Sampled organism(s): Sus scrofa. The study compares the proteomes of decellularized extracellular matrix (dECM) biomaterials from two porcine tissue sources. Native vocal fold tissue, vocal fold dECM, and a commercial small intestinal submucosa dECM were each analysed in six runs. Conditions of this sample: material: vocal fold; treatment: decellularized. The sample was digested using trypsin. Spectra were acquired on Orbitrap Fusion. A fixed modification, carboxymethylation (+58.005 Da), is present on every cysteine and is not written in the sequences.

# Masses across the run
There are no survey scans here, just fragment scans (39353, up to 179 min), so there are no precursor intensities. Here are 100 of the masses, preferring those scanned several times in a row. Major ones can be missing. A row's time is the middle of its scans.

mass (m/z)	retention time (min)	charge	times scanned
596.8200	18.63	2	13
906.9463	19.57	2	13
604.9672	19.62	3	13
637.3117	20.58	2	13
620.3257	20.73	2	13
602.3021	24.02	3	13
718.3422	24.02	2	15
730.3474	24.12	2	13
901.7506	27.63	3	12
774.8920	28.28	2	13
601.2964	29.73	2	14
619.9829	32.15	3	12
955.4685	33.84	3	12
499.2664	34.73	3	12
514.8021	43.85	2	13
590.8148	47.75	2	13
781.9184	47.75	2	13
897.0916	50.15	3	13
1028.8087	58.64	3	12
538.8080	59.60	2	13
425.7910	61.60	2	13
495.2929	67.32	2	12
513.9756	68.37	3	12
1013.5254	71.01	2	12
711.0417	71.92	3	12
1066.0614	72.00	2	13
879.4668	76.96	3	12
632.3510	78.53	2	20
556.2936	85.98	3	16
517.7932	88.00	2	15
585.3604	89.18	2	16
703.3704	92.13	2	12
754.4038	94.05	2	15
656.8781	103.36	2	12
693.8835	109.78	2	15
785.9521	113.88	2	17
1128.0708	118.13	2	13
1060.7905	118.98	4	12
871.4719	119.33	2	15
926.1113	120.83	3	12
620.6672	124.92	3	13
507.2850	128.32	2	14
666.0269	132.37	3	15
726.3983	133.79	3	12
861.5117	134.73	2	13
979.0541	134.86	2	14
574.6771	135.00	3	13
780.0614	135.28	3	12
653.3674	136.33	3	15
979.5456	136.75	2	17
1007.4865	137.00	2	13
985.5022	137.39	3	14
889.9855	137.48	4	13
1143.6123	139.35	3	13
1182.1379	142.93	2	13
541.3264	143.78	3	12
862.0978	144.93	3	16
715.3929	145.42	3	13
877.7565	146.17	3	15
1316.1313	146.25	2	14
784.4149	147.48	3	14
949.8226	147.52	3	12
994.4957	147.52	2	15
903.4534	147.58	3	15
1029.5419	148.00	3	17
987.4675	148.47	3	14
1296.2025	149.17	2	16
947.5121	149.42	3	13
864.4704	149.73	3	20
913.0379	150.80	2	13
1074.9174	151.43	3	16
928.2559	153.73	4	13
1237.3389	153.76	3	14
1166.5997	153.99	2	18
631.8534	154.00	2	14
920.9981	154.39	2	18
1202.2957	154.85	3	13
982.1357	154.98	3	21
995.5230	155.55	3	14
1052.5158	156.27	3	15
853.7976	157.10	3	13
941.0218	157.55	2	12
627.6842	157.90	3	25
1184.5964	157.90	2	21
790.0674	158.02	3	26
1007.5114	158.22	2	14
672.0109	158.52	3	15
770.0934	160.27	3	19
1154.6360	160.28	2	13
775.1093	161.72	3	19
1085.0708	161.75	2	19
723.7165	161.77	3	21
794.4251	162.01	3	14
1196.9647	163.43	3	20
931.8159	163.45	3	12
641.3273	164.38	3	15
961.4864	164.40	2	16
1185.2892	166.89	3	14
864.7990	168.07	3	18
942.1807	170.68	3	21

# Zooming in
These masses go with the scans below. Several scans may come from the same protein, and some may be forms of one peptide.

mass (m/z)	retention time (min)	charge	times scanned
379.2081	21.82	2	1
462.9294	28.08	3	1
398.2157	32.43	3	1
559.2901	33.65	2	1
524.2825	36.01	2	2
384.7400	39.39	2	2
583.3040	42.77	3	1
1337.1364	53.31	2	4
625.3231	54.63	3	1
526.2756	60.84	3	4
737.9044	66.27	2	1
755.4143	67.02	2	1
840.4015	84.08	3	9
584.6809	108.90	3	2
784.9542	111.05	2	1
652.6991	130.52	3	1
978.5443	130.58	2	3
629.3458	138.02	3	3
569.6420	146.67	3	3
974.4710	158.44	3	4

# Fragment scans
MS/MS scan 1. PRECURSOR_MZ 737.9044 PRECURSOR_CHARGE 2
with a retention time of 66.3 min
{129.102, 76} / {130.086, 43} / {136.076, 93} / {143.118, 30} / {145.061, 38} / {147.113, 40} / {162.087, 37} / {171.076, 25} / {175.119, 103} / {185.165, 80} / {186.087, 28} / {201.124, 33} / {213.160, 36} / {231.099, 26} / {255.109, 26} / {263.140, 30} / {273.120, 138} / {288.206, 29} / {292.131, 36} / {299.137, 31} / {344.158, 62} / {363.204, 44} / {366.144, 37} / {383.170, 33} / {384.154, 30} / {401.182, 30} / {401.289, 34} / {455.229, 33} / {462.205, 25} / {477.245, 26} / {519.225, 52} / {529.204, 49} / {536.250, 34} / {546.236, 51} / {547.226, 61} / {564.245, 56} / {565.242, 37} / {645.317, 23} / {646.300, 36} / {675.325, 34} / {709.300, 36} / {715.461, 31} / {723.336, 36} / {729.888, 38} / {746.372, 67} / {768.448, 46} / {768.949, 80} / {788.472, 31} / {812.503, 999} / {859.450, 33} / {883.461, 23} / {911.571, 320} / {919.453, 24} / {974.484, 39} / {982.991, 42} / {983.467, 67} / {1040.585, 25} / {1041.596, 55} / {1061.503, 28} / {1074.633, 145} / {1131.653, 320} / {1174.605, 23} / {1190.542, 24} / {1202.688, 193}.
Match: SGQAGYVPSNILIR (firm, 99%)
From: Epidermal growth factor receptor kinase substrate 8-like protein 2 (EPS8L2, A0A5G2QJE4)
Annotation: 175.119 (y(1)+), 288.206 (y(2)+), 401.289 (y(3)+), 812.503 (y(7)+), 911.571 (y(8)+), 1074.633 (y(9)+), 1131.653 (y(10)+), 1202.688 (y(11)+), 145.061 (b(2)+), 273.120 (b(3)+), 344.158 (b(4)+), 401.182 (b(5)+), 564.245 (b(6)+), 255.109 (b(3)-H2O+), 383.170 (b(5)-H2O+), 384.154 (b(5)-NH3+), 546.236 (b(6)-H2O+), 536.250 (a(6)+), 186.087 (internal GQ), 263.140 (internal YV), 292.131 (internal AGY), 299.137 (internal PSN), 136.076 (immonium Y)

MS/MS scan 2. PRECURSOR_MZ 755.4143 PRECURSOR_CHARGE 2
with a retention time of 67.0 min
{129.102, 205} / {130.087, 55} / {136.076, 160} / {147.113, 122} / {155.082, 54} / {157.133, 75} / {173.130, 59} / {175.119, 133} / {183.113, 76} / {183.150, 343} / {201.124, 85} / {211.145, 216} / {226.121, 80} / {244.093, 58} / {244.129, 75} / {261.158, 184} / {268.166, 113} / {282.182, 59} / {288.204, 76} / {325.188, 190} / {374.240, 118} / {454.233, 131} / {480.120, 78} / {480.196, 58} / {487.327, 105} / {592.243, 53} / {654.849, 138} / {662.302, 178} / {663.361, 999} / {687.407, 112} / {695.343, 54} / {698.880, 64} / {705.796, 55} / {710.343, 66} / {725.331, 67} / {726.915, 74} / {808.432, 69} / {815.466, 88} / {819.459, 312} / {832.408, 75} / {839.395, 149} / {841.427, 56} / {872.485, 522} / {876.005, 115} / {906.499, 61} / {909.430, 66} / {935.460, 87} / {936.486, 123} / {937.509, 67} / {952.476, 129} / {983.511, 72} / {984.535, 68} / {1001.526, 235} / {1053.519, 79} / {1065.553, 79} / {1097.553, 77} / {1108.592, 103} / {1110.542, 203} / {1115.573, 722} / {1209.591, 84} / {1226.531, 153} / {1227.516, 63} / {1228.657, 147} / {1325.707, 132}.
Match: LAPLNEGGAAELLNK (firm, 99%)
From: Leucine zipper transcription factor-like protein 1 (LZTFL1, A0A8D0M0G1)
Annotation: 147.113 (y(1)+), 261.158 (y(2)+), 374.240 (y(3)+), 487.327 (y(4)+), 687.407 (y(6)+), 815.466 (y(8)+), 872.485 (y(9)+), 1001.526 (y(10)+), 1115.573 (y(11)+), 1228.657 (y(12)+), 1325.707 (y(13)+), 663.361 (y(13)++), 698.880 (y(14)++), 282.182 (b(3)+), 129.102 (y(1)-H2O+), 130.087 (y(1)-NH3+), 244.129 (y(2)-NH3+), 983.511 (y(10)-H2O+), 1097.553 (y(11)-H2O+), 654.849 (y(13)-NH3++), 157.133 (a(2)+), 183.150 (internal PL-CO), 211.145 (internal PL), 244.093 (internal NE), 325.188 (internal PLN), 454.233 (internal PLNE)

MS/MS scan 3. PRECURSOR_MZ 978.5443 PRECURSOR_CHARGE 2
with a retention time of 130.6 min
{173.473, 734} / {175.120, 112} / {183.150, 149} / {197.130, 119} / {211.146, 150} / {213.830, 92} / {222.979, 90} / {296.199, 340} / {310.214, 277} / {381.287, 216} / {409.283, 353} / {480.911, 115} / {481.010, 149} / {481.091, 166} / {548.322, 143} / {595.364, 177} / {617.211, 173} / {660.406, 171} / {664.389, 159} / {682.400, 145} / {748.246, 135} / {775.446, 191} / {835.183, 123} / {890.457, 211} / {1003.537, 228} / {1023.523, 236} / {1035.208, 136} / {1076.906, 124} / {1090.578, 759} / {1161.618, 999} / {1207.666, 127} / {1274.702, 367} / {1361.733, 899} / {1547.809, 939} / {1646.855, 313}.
Match: LPVVWSIASLDDTSALLR (firm, 99%)
From: Desmoglein 3 (DSG3, A0A8D1Z3H4)
Annotation: 175.120 (y(1)+), 660.406 (y(6)+), 890.457 (y(8)+), 1003.537 (y(9)+), 1090.578 (y(10)+), 1161.618 (y(11)+), 1274.702 (y(12)+), 1361.733 (y(13)+), 1547.809 (y(14)+), 211.146 (b(2)+), 310.214 (b(3)+), 409.283 (b(4)+), 595.364 (b(5)+), 682.400 (b(6)+), 664.389 (b(6)-H2O+), 183.150 (a(2)+), 381.287 (a(4)+), 197.130 (internal PV), 296.199 (internal PVV)

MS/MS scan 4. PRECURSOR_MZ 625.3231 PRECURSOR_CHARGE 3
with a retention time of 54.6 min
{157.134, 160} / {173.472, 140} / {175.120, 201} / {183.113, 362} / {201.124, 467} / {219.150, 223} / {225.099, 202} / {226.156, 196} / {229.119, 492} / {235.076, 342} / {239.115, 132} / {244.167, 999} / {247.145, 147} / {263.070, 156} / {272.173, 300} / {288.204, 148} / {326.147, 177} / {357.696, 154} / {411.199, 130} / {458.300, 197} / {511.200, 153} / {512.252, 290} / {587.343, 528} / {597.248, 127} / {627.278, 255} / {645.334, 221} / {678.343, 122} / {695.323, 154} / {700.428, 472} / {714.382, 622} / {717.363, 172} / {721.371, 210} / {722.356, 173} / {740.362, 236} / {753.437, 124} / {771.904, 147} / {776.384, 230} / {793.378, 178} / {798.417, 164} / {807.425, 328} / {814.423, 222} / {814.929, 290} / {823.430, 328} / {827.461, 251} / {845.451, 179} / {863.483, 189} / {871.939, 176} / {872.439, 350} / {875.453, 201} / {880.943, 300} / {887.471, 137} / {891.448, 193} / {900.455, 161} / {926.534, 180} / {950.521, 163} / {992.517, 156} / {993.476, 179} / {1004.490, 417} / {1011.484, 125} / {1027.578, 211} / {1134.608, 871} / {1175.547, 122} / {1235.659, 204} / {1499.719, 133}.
Match: LDSVSHTPSSYIETLPK (firm, 99%)
From: Nucleosome assembly protein 1 like 4 (NAP1L4, A0A5G2QGC0)
Annotation: 244.167 (y(2)+), 458.300 (y(4)+), 587.343 (y(5)+), 700.428 (y(6)+), 863.483 (y(7)+), 950.521 (y(8)+), 1134.608 (y(10)+), 1235.659 (y(11)+), 823.430 (y(15)++), 880.943 (y(16)++), 229.119 (b(2)+), 740.362 (b(7)+), 1011.484 (b(10)+), 226.156 (y(2)-H2O+), 678.343 (y(12)-NH3++), 721.371 (y(13)-H2O++), 814.423 (y(15)-H2O++), 871.939 (y(16)-H2O++), 722.356 (b(7)-H2O+), 993.476 (b(10)-H2O+), 1499.719 (b(14)-H2O+), 201.124 (a(2)+), 225.099 (internal SH), 239.115 (internal HT), 326.147 (internal SHT), 411.199 (internal SVSH), 814.929 (y(15)-H2O++ 13C), 872.439 (y(16)-H2O++ 13C)

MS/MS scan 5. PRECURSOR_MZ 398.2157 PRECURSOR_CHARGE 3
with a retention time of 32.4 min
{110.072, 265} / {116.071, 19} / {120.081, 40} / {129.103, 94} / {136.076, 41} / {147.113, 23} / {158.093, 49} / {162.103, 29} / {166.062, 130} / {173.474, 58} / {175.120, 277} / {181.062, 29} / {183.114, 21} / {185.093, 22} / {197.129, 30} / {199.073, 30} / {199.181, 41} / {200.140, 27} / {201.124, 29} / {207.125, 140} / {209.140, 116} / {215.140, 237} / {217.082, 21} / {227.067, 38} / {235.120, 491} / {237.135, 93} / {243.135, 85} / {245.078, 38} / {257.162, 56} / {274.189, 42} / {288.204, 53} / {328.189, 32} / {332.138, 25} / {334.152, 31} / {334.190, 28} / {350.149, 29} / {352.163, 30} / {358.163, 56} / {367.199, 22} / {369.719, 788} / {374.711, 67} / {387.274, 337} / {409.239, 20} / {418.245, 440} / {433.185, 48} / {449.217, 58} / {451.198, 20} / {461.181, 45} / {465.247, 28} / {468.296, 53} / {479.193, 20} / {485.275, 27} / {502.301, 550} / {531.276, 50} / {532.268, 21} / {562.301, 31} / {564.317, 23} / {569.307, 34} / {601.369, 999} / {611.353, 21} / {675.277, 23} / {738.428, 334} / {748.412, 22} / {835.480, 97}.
Match: LEDPHVDIVR (firm, 99%)
From: Transmembrane protein 43 (TMEM43, A0A481D3P3)
Annotation: 175.120 (y(1)+), 274.189 (y(2)+), 387.274 (y(3)+), 502.301 (y(4)+), 601.369 (y(5)+), 738.428 (y(6)+), 369.719 (y(6)++), 835.480 (y(7)+), 418.245 (y(7)++), 243.135 (b(2)+), 358.163 (b(3)+), 158.093 (y(1)-NH3+), 257.162 (y(2)-NH3+), 485.275 (y(4)-NH3+), 409.239 (y(7)-H2O++), 531.276 (y(9)-H2O++), 215.140 (a(2)+), 207.125 (internal PH-CO), 209.140 (internal HV-CO), 217.082 (internal ED-CO), 227.067 (internal ED-H2O), 235.120 (internal PH), 237.135 (internal HV), 245.078 (internal ED), 328.189 (internal VDI), 334.190 (internal PHV), 350.149 (internal DPH), 352.163 (internal HVD), 449.217 (internal DPHV), 465.247 (internal HVDI), 479.193 (internal EDPH), 562.301 (internal PHVDI), 110.072 (immonium H)

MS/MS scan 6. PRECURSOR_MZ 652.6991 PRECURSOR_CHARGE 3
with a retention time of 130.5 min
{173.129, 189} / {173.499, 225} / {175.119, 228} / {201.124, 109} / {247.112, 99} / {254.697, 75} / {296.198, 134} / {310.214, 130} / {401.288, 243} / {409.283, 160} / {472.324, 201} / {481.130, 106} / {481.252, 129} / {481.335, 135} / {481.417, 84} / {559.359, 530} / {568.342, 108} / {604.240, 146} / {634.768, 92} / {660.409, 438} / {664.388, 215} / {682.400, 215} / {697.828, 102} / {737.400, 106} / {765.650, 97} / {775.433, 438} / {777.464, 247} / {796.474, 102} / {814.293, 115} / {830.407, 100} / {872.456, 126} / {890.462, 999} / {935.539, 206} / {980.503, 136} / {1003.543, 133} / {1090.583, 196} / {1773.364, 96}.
Same neutral mass as scan 3, in a different charge state and at about the same time. The peaks in common include scan 3's b(3)+, b(4)+, b(6)+, y(1)+, y(6)+, y(8)+, y(9)+ and y(10)+.
Match: LPVVWSIASLDDTSALLR (firm, 99%)
From: Desmoglein 3 (DSG3, A0A8D1Z3H4)
Annotation: 175.119 (y(1)+), 401.288 (y(3)+), 472.324 (y(4)+), 559.359 (y(5)+), 660.409 (y(6)+), 775.433 (y(7)+), 890.462 (y(8)+), 1003.543 (y(9)+), 1090.583 (y(10)+), 310.214 (b(3)+), 409.283 (b(4)+), 682.400 (b(6)+), 872.456 (y(8)-H2O+), 664.388 (b(6)-H2O+), 777.464 (b(7)-H2O+), 935.539 (b(9)-H2O+), 173.129 (internal SI-CO), 201.124 (internal SI), 296.198 (internal PVV)

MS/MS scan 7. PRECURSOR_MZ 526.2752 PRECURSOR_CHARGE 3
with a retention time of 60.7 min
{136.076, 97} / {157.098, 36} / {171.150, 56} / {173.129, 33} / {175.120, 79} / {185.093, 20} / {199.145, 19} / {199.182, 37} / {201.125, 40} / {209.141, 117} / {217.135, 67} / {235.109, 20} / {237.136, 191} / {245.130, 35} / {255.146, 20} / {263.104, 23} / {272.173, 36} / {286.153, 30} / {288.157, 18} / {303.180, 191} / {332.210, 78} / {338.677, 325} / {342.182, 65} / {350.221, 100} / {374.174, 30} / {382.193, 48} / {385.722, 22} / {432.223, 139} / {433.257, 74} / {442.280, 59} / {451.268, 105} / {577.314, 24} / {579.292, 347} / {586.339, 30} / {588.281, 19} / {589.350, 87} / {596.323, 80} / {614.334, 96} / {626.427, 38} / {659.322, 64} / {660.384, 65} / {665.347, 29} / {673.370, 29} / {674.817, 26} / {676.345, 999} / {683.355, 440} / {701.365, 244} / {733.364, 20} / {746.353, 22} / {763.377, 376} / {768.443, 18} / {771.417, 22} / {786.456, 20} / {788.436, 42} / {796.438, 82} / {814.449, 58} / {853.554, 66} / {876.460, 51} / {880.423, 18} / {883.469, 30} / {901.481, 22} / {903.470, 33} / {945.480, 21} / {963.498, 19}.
Match: HVITYSLSPFEQR (firm, 99%)
From: Cytochrome b-c1 complex subunit 8 (UQCRQ, A0A8D0SHY6)
Annotation: 175.120 (y(1)+), 303.180 (y(2)+), 432.223 (y(3)+), 579.292 (y(4)+), 676.345 (y(5)+), 338.677 (y(5)++), 763.377 (y(6)+), 382.193 (y(6)++), 876.460 (y(7)+), 963.498 (y(8)+), 237.136 (b(2)+), 350.221 (b(3)+), 451.268 (b(4)+), 614.334 (b(5)+), 701.365 (b(6)+), 814.449 (b(7)+), 901.481 (b(8)+), 286.153 (y(2)-NH3+), 659.322 (y(5)-NH3+), 746.353 (y(6)-NH3+), 945.480 (y(8)-H2O+), 332.210 (b(3)-H2O+), 433.257 (b(4)-H2O+), 217.135 (b(4)-H2O++), 596.323 (b(5)-H2O+), 683.355 (b(6)-H2O+), 342.182 (b(6)-H2O++), 796.438 (b(7)-H2O+), 883.469 (b(8)-H2O+), 209.141 (a(2)+), 586.339 (a(5)+), 673.370 (a(6)+), 786.456 (a(7)+), 157.098 (internal SP-CO), 173.129 (internal SL-CO), 185.093 (internal SP), 201.125 (internal SL), 245.130 (internal PF), 288.157 (internal SLS), 374.174 (internal PFE), 136.076 (immonium Y)

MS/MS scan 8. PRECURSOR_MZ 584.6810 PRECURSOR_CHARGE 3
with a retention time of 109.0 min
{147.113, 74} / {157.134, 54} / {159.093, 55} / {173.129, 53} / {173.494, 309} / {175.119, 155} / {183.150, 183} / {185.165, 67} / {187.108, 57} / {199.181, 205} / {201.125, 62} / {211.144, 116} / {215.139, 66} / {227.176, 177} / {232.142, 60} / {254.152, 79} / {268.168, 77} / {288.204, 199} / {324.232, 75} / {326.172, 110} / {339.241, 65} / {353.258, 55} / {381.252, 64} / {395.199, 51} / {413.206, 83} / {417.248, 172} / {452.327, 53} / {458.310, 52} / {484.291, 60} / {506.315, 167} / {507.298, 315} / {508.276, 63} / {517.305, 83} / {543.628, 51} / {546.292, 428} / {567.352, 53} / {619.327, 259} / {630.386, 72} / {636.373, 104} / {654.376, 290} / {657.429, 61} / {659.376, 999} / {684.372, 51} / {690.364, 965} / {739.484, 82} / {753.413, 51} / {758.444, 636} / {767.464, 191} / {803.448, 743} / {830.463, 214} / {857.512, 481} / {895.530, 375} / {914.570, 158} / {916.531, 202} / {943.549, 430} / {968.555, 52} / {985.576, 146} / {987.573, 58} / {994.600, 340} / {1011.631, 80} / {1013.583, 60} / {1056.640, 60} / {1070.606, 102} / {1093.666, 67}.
Match: KLPVESIQVVLEELR (firm, 99%)
From: Vacuolar protein-sorting-associated protein 25 (VPS25, A0A8D0Y7F2)
Annotation: 175.119 (y(1)+), 288.204 (y(2)+), 417.248 (y(3)+), 546.292 (y(4)+), 659.376 (y(5)+), 758.444 (y(6)+), 857.512 (y(7)+), 985.576 (y(8)+), 339.241 (b(3)+), 567.352 (b(5)+), 767.464 (b(7)+), 895.530 (b(8)+), 994.600 (b(9)+), 1093.666 (b(10)+), 968.555 (y(8)-NH3+), 484.291 (y(8)-H2O++), 211.144 (b(4)-NH3++), 636.373 (b(6)-H2O+), 173.129 (internal SI-CO), 201.125 (internal SI), 326.172 (internal PVE), 413.206 (internal PVES)

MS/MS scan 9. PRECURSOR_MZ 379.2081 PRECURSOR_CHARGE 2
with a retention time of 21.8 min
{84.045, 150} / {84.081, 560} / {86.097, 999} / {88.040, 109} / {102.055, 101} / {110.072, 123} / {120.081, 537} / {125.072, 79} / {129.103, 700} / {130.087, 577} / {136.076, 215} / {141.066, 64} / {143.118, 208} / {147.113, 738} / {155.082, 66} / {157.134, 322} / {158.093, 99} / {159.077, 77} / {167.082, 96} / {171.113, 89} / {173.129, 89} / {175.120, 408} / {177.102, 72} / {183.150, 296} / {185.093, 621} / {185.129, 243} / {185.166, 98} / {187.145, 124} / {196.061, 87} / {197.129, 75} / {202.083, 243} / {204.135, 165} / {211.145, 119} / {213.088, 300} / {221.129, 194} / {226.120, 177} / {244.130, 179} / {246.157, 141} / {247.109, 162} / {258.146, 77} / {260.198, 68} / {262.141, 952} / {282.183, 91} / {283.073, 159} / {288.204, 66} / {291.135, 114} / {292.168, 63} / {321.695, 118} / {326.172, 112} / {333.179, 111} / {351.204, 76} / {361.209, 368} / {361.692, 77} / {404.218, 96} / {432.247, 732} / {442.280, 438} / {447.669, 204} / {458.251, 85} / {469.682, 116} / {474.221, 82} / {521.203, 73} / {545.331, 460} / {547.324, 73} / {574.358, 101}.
Match: DPLAVDK (firm, 99%)
From: Protein S100-A10 (S100A10, P04163)
Annotation: 147.113 (y(1)+), 262.141 (y(2)+), 361.209 (y(3)+), 432.247 (y(4)+), 545.331 (y(5)+), 321.695 (y(6)++), 213.088 (b(2)+), 326.172 (b(3)+), 129.103 (y(1)-H2O+), 130.087 (y(1)-NH3+), 244.130 (y(2)-H2O+), 88.040 (a(1)+), 185.093 (a(2)+), 143.118 (internal AV-CO), 157.134 (internal LA-CO), 171.113 (internal AV), 183.150 (internal PL-CO), 185.129 (internal LA), 211.145 (internal PL), 282.183 (internal PLA), 84.081 (immonium K-NH3), 86.097 (immonium L/I)

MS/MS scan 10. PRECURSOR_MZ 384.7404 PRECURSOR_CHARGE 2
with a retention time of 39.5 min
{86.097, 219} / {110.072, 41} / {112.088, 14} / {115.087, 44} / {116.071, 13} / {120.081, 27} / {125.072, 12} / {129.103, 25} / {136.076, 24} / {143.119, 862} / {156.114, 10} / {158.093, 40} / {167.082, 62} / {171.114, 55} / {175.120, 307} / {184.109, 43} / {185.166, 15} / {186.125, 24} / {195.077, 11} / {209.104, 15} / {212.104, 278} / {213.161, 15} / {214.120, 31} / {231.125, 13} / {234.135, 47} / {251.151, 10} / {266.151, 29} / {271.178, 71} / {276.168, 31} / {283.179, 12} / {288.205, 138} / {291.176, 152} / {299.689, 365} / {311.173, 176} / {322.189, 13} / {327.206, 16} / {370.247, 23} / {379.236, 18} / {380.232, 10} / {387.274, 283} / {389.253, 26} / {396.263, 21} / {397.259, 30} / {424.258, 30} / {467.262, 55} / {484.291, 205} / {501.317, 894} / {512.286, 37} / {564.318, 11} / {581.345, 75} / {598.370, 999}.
Match: GIPNVLR (good, 95%)
From: Cytochrome b-c1 complex subunit 8 (UQCRQ, A0A8D0SHY6)
Annotation: 175.120 (y(1)+), 288.205 (y(2)+), 387.274 (y(3)+), 501.317 (y(4)+), 598.370 (y(5)+), 299.689 (y(5)++), 171.114 (b(2)+), 158.093 (y(1)-NH3+), 271.178 (y(2)-NH3+), 370.247 (y(3)-NH3+), 484.291 (y(4)-NH3+), 581.345 (y(5)-NH3+), 291.176 (y(5)-NH3++), 143.119 (a(2)+), 184.109 (internal PN-CO), 185.166 (internal VL-CO), 186.125 (internal NV-CO), 212.104 (internal PN), 213.161 (internal VL), 214.120 (internal NV), 311.173 (internal PNV), 327.206 (internal NVL), 424.258 (internal IPNV), 86.097 (immonium L/I), 112.088 (immonium R-NH3)

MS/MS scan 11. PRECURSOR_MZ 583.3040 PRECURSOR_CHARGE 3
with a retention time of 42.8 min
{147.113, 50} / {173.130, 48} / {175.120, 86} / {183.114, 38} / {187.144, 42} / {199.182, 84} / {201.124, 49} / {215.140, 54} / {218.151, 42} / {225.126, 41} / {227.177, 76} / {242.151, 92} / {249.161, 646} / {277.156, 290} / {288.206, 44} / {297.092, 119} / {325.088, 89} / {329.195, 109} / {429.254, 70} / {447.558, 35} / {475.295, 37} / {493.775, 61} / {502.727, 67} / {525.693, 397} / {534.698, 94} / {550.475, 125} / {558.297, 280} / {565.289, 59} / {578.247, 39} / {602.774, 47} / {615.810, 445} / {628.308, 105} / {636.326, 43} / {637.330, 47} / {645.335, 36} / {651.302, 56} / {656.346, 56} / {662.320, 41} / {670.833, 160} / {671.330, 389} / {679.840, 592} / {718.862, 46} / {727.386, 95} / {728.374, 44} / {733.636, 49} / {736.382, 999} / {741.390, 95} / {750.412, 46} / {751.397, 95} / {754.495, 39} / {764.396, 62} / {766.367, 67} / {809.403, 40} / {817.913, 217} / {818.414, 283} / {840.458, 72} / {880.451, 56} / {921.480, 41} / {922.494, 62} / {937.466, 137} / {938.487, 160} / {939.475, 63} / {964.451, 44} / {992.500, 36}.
Match: LYIQDEELASTRPGR (firm, 99%)
From: Family with sequence similarity 180 member B (A0A4X1VQC6)
Annotation: 175.120 (y(1)+), 329.195 (y(3)+), 429.254 (y(8)++), 493.775 (y(9)++), 558.297 (y(10)++), 615.810 (y(11)++), 679.840 (y(12)++), 736.382 (y(13)++), 817.913 (y(14)++), 277.156 (b(2)+), 656.346 (y(6)-NH3+), 727.386 (y(7)-NH3+), 670.833 (y(12)-H2O++), 671.330 (y(12)-NH3++), 809.403 (y(14)-NH3++), 249.161 (a(2)+), 242.151 (internal IQ), 818.414 (y(14)++ 13C)

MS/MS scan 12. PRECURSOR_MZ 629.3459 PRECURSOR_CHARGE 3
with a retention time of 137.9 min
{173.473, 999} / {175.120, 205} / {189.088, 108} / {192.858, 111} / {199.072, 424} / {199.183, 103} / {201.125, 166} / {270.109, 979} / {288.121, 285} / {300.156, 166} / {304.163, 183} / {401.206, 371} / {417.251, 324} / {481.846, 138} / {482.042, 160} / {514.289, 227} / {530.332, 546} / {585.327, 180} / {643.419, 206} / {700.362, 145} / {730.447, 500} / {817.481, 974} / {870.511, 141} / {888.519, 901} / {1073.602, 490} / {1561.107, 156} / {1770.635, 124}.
Match: DTALLADLGQASSLLLER (firm, 99%)
From: Methyltransferase-like 26 (A0A481C7E8)
Annotation: 175.120 (y(1)+), 304.163 (y(2)+), 417.251 (y(3)+), 530.332 (y(4)+), 643.419 (y(5)+), 730.447 (y(6)+), 817.481 (y(7)+), 888.519 (y(8)+), 1073.602 (y(10)+), 288.121 (b(3)+), 401.206 (b(4)+), 514.289 (b(5)+), 585.327 (b(6)+), 700.362 (b(7)+), 870.511 (y(8)-H2O+), 199.072 (b(2)-H2O+), 270.109 (b(3)-H2O+), 189.088 (a(2)+), 201.125 (internal SL), 300.156 (internal LAD)

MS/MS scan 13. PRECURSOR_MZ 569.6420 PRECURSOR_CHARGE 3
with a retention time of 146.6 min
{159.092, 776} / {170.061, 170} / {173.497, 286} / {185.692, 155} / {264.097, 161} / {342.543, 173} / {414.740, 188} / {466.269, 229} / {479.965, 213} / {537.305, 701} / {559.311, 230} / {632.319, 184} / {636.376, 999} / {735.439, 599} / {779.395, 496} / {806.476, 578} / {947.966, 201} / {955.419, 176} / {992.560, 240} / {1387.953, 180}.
Match: ASTNEVLWAVVAAFTK (good, 90%)
From: Golgi phosphoprotein 3 (GOLPH3, M3V855)
Annotation: 466.269 (y(4)+), 537.305 (y(5)+), 636.376 (y(6)+), 735.439 (y(7)+), 806.476 (y(8)+), 992.560 (y(9)+), 159.092 (immonium W)

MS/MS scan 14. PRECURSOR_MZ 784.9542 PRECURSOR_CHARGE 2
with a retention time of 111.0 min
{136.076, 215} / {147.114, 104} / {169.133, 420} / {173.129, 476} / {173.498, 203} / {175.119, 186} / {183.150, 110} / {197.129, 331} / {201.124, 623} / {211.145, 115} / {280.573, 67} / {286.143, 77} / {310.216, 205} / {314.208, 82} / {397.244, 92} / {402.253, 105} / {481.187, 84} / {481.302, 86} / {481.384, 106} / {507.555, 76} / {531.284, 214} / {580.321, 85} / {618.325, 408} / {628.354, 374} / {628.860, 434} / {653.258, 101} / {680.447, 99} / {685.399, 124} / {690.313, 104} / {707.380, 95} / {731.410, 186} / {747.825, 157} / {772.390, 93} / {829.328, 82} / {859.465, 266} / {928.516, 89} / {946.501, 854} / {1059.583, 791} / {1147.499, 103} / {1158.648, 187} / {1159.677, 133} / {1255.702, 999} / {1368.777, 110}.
Match: SILPVLSQLSELNR (firm, 99%)
From: Sulfatase N-terminal domain-containing protein (A0A8D0V4I5)
Annotation: 175.119 (y(1)+), 402.253 (y(3)+), 531.284 (y(4)+), 618.325 (y(5)+), 731.410 (y(6)+), 859.465 (y(7)+), 946.501 (y(8)+), 1059.583 (y(9)+), 1158.648 (y(10)+), 1255.702 (y(11)+), 628.354 (y(11)++), 1368.777 (y(12)+), 201.124 (b(2)+), 314.208 (b(3)+), 173.129 (a(2)+), 169.133 (internal PV-CO), 183.150 (internal LP-CO), 197.129 (internal PV), 211.145 (internal LP), 397.244 (internal PVLS), 628.860 (y(11)++ 13C)

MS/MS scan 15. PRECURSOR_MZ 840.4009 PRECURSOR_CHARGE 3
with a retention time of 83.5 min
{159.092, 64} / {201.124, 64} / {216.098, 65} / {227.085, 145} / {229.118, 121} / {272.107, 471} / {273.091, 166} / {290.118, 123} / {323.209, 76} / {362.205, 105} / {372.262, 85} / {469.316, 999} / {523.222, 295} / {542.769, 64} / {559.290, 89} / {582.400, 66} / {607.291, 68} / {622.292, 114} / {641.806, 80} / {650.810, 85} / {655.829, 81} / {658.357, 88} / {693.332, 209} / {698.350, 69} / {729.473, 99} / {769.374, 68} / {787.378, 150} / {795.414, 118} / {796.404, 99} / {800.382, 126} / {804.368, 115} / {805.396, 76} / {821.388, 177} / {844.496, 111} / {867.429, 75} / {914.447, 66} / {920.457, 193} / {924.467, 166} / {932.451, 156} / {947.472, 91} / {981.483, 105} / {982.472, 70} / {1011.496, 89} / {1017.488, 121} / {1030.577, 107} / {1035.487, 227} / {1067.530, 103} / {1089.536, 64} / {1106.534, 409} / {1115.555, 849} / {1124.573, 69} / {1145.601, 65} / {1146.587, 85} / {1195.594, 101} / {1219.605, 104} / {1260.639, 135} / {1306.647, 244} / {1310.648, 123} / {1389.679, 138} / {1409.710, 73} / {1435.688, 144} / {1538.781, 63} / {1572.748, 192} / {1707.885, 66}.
Match: CKPVNTFVHESLADVQAVCSQK (firm, 99%)
From: Ribonuclease pancreatic (RNASE1, P61823, Bos taurus), a common contaminant
Annotation: 362.205 (y(3)+), 523.222 (y(4)+), 622.292 (y(5)+), 693.332 (y(6)+), 821.388 (y(7)+), 920.457 (y(8)+), 1035.487 (y(9)+), 1106.534 (y(10)+), 1219.605 (y(11)+), 1306.647 (y(12)+), 1435.688 (y(13)+), 1572.748 (y(14)+), 1017.488 (y(18)++), 1115.555 (y(20)++), 290.118 (b(2)+), 947.472 (b(8)+), 542.769 (b(9)++), 607.291 (b(10)++), 650.810 (b(11)++), 800.382 (b(14)++), 804.368 (y(7)-NH3+), 272.107 (b(2)-H2O+), 273.091 (b(2)-NH3+), 641.806 (b(11)-H2O++), 698.350 (b(12)-H2O++), 201.124 (internal SL), 216.098 (internal NT), 559.290 (internal PVNTF), 658.357 (internal PVNTFV)

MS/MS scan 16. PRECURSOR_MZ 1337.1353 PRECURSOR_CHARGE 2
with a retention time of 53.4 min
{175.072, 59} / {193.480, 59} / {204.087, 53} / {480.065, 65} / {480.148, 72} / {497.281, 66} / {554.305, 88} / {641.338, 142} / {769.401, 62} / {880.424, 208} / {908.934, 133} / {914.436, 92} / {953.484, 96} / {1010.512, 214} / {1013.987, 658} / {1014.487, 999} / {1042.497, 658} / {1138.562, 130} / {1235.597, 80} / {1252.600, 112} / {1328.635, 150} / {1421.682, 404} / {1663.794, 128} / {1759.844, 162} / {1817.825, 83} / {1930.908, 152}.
Match: none found

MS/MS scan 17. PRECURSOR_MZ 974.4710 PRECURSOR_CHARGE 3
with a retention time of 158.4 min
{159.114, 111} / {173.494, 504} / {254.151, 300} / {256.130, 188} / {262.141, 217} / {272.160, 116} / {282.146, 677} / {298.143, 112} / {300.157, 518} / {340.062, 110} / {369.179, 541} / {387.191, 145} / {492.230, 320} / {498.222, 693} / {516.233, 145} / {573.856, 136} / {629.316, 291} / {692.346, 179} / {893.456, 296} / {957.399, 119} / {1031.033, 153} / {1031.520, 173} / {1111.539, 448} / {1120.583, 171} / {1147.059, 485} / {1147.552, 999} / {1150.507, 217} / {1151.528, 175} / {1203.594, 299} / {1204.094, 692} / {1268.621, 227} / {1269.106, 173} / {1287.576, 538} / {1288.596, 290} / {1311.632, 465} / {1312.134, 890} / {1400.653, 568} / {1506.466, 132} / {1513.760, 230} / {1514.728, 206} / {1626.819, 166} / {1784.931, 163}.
Match: [Acetyl]-ASVSELACIYSALILHDDEVTVTEDK (firm, 99%)
From: Large ribosomal subunit protein P1 (A0A4X1U877)
Annotation: 262.141 (y(2)+), 492.230 (y(4)+), 692.346 (y(6)+), 1150.507 (y(10)+), 1287.576 (y(11)+), 1400.653 (y(12)+), 1513.760 (y(13)+), 1626.819 (y(14)+), 1031.033 (y(18)++), 1111.539 (y(19)++), 1147.059 (y(20)++), 1203.594 (y(21)++), 1311.632 (y(23)++), 300.157 (b(3)+), 387.191 (b(4)+), 516.233 (b(5)+), 629.316 (b(6)+), 282.146 (b(3)-H2O+), 369.179 (b(4)-H2O+), 498.222 (b(5)-H2O+), 272.160 (a(3)+), 1147.552 (y(20)++ 13C), 1204.094 (y(21)++ 13C), 1312.134 (y(23)++ 13C)

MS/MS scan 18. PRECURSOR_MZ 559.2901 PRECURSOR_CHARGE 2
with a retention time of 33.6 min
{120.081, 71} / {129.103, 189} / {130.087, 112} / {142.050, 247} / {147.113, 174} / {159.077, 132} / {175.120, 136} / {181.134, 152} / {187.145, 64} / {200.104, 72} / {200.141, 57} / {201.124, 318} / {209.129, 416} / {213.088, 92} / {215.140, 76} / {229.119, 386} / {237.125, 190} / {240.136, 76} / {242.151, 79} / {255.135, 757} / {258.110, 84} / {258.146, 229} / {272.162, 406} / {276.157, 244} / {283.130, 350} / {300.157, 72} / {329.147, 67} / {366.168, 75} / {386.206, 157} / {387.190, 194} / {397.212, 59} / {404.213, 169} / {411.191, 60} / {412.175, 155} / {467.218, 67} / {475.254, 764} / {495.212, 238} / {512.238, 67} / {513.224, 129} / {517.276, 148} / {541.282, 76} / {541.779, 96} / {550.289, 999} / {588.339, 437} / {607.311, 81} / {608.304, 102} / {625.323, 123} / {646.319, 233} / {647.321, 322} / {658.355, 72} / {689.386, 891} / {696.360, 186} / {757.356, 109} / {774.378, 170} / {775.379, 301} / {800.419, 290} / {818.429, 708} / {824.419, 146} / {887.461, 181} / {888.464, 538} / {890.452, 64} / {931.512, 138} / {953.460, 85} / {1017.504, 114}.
Match: none found

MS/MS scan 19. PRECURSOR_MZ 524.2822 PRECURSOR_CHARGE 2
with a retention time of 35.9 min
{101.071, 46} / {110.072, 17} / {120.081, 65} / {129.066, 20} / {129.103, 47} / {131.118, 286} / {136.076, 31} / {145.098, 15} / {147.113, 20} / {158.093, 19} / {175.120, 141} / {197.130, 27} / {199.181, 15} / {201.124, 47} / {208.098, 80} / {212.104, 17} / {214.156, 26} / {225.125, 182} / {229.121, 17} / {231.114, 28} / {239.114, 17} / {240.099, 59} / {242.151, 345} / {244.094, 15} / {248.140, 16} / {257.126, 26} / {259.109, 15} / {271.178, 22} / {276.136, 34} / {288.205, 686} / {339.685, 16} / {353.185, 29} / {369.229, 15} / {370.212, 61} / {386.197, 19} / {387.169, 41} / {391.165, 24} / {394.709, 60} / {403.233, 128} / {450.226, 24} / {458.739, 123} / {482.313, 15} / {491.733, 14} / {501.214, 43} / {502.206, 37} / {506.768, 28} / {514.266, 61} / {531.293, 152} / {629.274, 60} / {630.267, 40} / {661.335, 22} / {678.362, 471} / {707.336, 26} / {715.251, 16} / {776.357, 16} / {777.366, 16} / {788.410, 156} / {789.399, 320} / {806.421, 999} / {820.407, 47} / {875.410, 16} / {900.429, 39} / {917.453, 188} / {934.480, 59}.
Match: LQQFQDLR (firm, 99%)
From: Family with sequence similarity 180 member B (A0A4X1VQC6)
Annotation: 175.120 (y(1)+), 288.205 (y(2)+), 403.233 (y(3)+), 531.293 (y(4)+), 678.362 (y(5)+), 339.685 (y(5)++), 806.421 (y(6)+), 934.480 (y(7)+), 242.151 (b(2)+), 370.212 (b(3)+), 158.093 (y(1)-NH3+), 271.178 (y(2)-NH3+), 514.266 (y(4)-NH3+), 661.335 (y(5)-NH3+), 788.410 (y(6)-H2O+), 789.399 (y(6)-NH3+), 394.709 (y(6)-H2O++), 917.453 (y(7)-NH3+), 458.739 (y(7)-H2O++), 225.125 (b(2)-NH3+), 353.185 (b(3)-NH3+), 214.156 (a(2)+), 201.124 (internal DL-CO), 229.121 (internal DL), 244.094 (internal QD), 248.140 (internal QF-CO), 257.126 (internal QQ), 276.136 (internal QF), 391.165 (internal FQD), 101.071 (immonium Q), 120.081 (immonium F)

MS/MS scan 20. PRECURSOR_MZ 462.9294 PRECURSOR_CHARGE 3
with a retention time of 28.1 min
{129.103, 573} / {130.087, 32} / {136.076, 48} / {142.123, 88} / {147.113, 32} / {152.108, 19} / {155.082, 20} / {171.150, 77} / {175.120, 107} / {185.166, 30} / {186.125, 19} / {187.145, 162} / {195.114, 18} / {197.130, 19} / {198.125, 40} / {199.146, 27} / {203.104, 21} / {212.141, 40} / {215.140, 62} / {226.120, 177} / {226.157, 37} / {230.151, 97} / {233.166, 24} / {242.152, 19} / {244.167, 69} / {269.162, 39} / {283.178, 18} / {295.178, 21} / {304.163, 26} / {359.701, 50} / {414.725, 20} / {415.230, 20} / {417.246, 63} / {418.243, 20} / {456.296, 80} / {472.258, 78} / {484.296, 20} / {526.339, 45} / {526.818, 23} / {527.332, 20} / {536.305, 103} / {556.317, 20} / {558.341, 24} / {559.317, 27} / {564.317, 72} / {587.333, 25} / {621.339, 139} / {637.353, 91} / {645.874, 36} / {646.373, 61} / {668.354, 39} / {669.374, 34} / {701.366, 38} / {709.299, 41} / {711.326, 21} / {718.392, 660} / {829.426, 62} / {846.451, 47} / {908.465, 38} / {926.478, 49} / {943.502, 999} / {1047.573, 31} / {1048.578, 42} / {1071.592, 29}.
Match: ITTKPQPGFLER (firm, 99%)
From: Transmembrane protein 43 (TMEM43, A0A481D3P3)
Annotation: 175.120 (y(1)+), 304.163 (y(2)+), 417.246 (y(3)+), 564.317 (y(4)+), 621.339 (y(5)+), 718.392 (y(6)+), 359.701 (y(6)++), 846.451 (y(7)+), 943.502 (y(8)+), 472.258 (y(8)++), 1071.592 (y(9)+), 536.305 (y(9)++), 637.353 (y(11)++), 215.140 (b(2)+), 701.366 (y(6)-NH3+), 829.426 (y(7)-NH3+), 414.725 (y(7)-H2O++), 926.478 (y(8)-NH3+), 197.130 (b(2)-H2O+), 187.145 (a(2)+), 155.082 (internal PG), 198.125 (internal PQ-CO), 203.104 (internal TT), 212.141 (internal TK-H2O), 226.120 (internal PQ), 226.157 (internal KP), 230.151 (internal TK), 415.230 (y(7)-H2O++ 13C)

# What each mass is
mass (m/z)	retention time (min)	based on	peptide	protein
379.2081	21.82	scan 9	DPLAVDK	S100A10
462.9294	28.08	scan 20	ITTKPQPGFLER	TMEM43
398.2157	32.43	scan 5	LEDPHVDIVR	TMEM43
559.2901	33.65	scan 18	unknown	-
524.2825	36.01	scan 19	LQQFQDLR	Family with sequence similarity 180 member B (A0A4X1VQC6)
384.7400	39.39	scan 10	GIPNVLR	UQCRQ
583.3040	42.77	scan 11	LYIQDEELASTRPGR	Family with sequence similarity 180 member B (A0A4X1VQC6)
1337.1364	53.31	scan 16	unknown	-
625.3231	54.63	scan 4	LDSVSHTPSSYIETLPK	NAP1L4
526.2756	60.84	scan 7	HVITYSLSPFEQR	UQCRQ
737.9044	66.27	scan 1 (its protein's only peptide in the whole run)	SGQAGYVPSNILIR	EPS8L2 (rests on one peptide)
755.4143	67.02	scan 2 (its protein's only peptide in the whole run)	LAPLNEGGAAELLNK	LZTFL1 (rests on one peptide)
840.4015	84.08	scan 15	CKPVNTFVHESLADVQAVCSQK	RNASE1 of Bos taurus, a contaminant
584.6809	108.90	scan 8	KLPVESIQVVLEELR	VPS25
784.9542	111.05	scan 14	SILPVLSQLSELNR	Sulfatase N-terminal domain-containing protein (A0A8D0V4I5)
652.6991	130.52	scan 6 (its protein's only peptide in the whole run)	LPVVWSIASLDDTSALLR	DSG3 (rests on one peptide)
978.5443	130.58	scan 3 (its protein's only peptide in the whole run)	LPVVWSIASLDDTSALLR	DSG3 (rests on one peptide)
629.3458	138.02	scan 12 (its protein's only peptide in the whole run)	DTALLADLGQASSLLLER	Methyltransferase-like 26 (A0A481C7E8) (rests on one peptide)
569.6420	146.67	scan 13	ASTNEVLWAVVAAFTK	GOLPH3
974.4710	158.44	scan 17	[Acetyl]-ASVSELACIYSALILHDDEVTVTEDK	Large ribosomal subunit protein P1 (A0A4X1U877)

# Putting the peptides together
- Scans 5 and 20: 2 peptides of Transmembrane protein 43 (TMEM43, A0A481D3P3). These scans cover residues 17-28 and 211-220 of its 400 residues.
- Scans 7 and 10: 2 peptides of Cytochrome b-c1 complex subunit 8 (UQCRQ, A0A8D0SHY6). These scans cover residues 13-25 and 34-40 of its 82 residues.
- Scans 11 and 19: 2 peptides of Family with sequence similarity 180 member B (A0A4X1VQC6). These scans cover residues 84-98 and 119-126 of its 199 residues.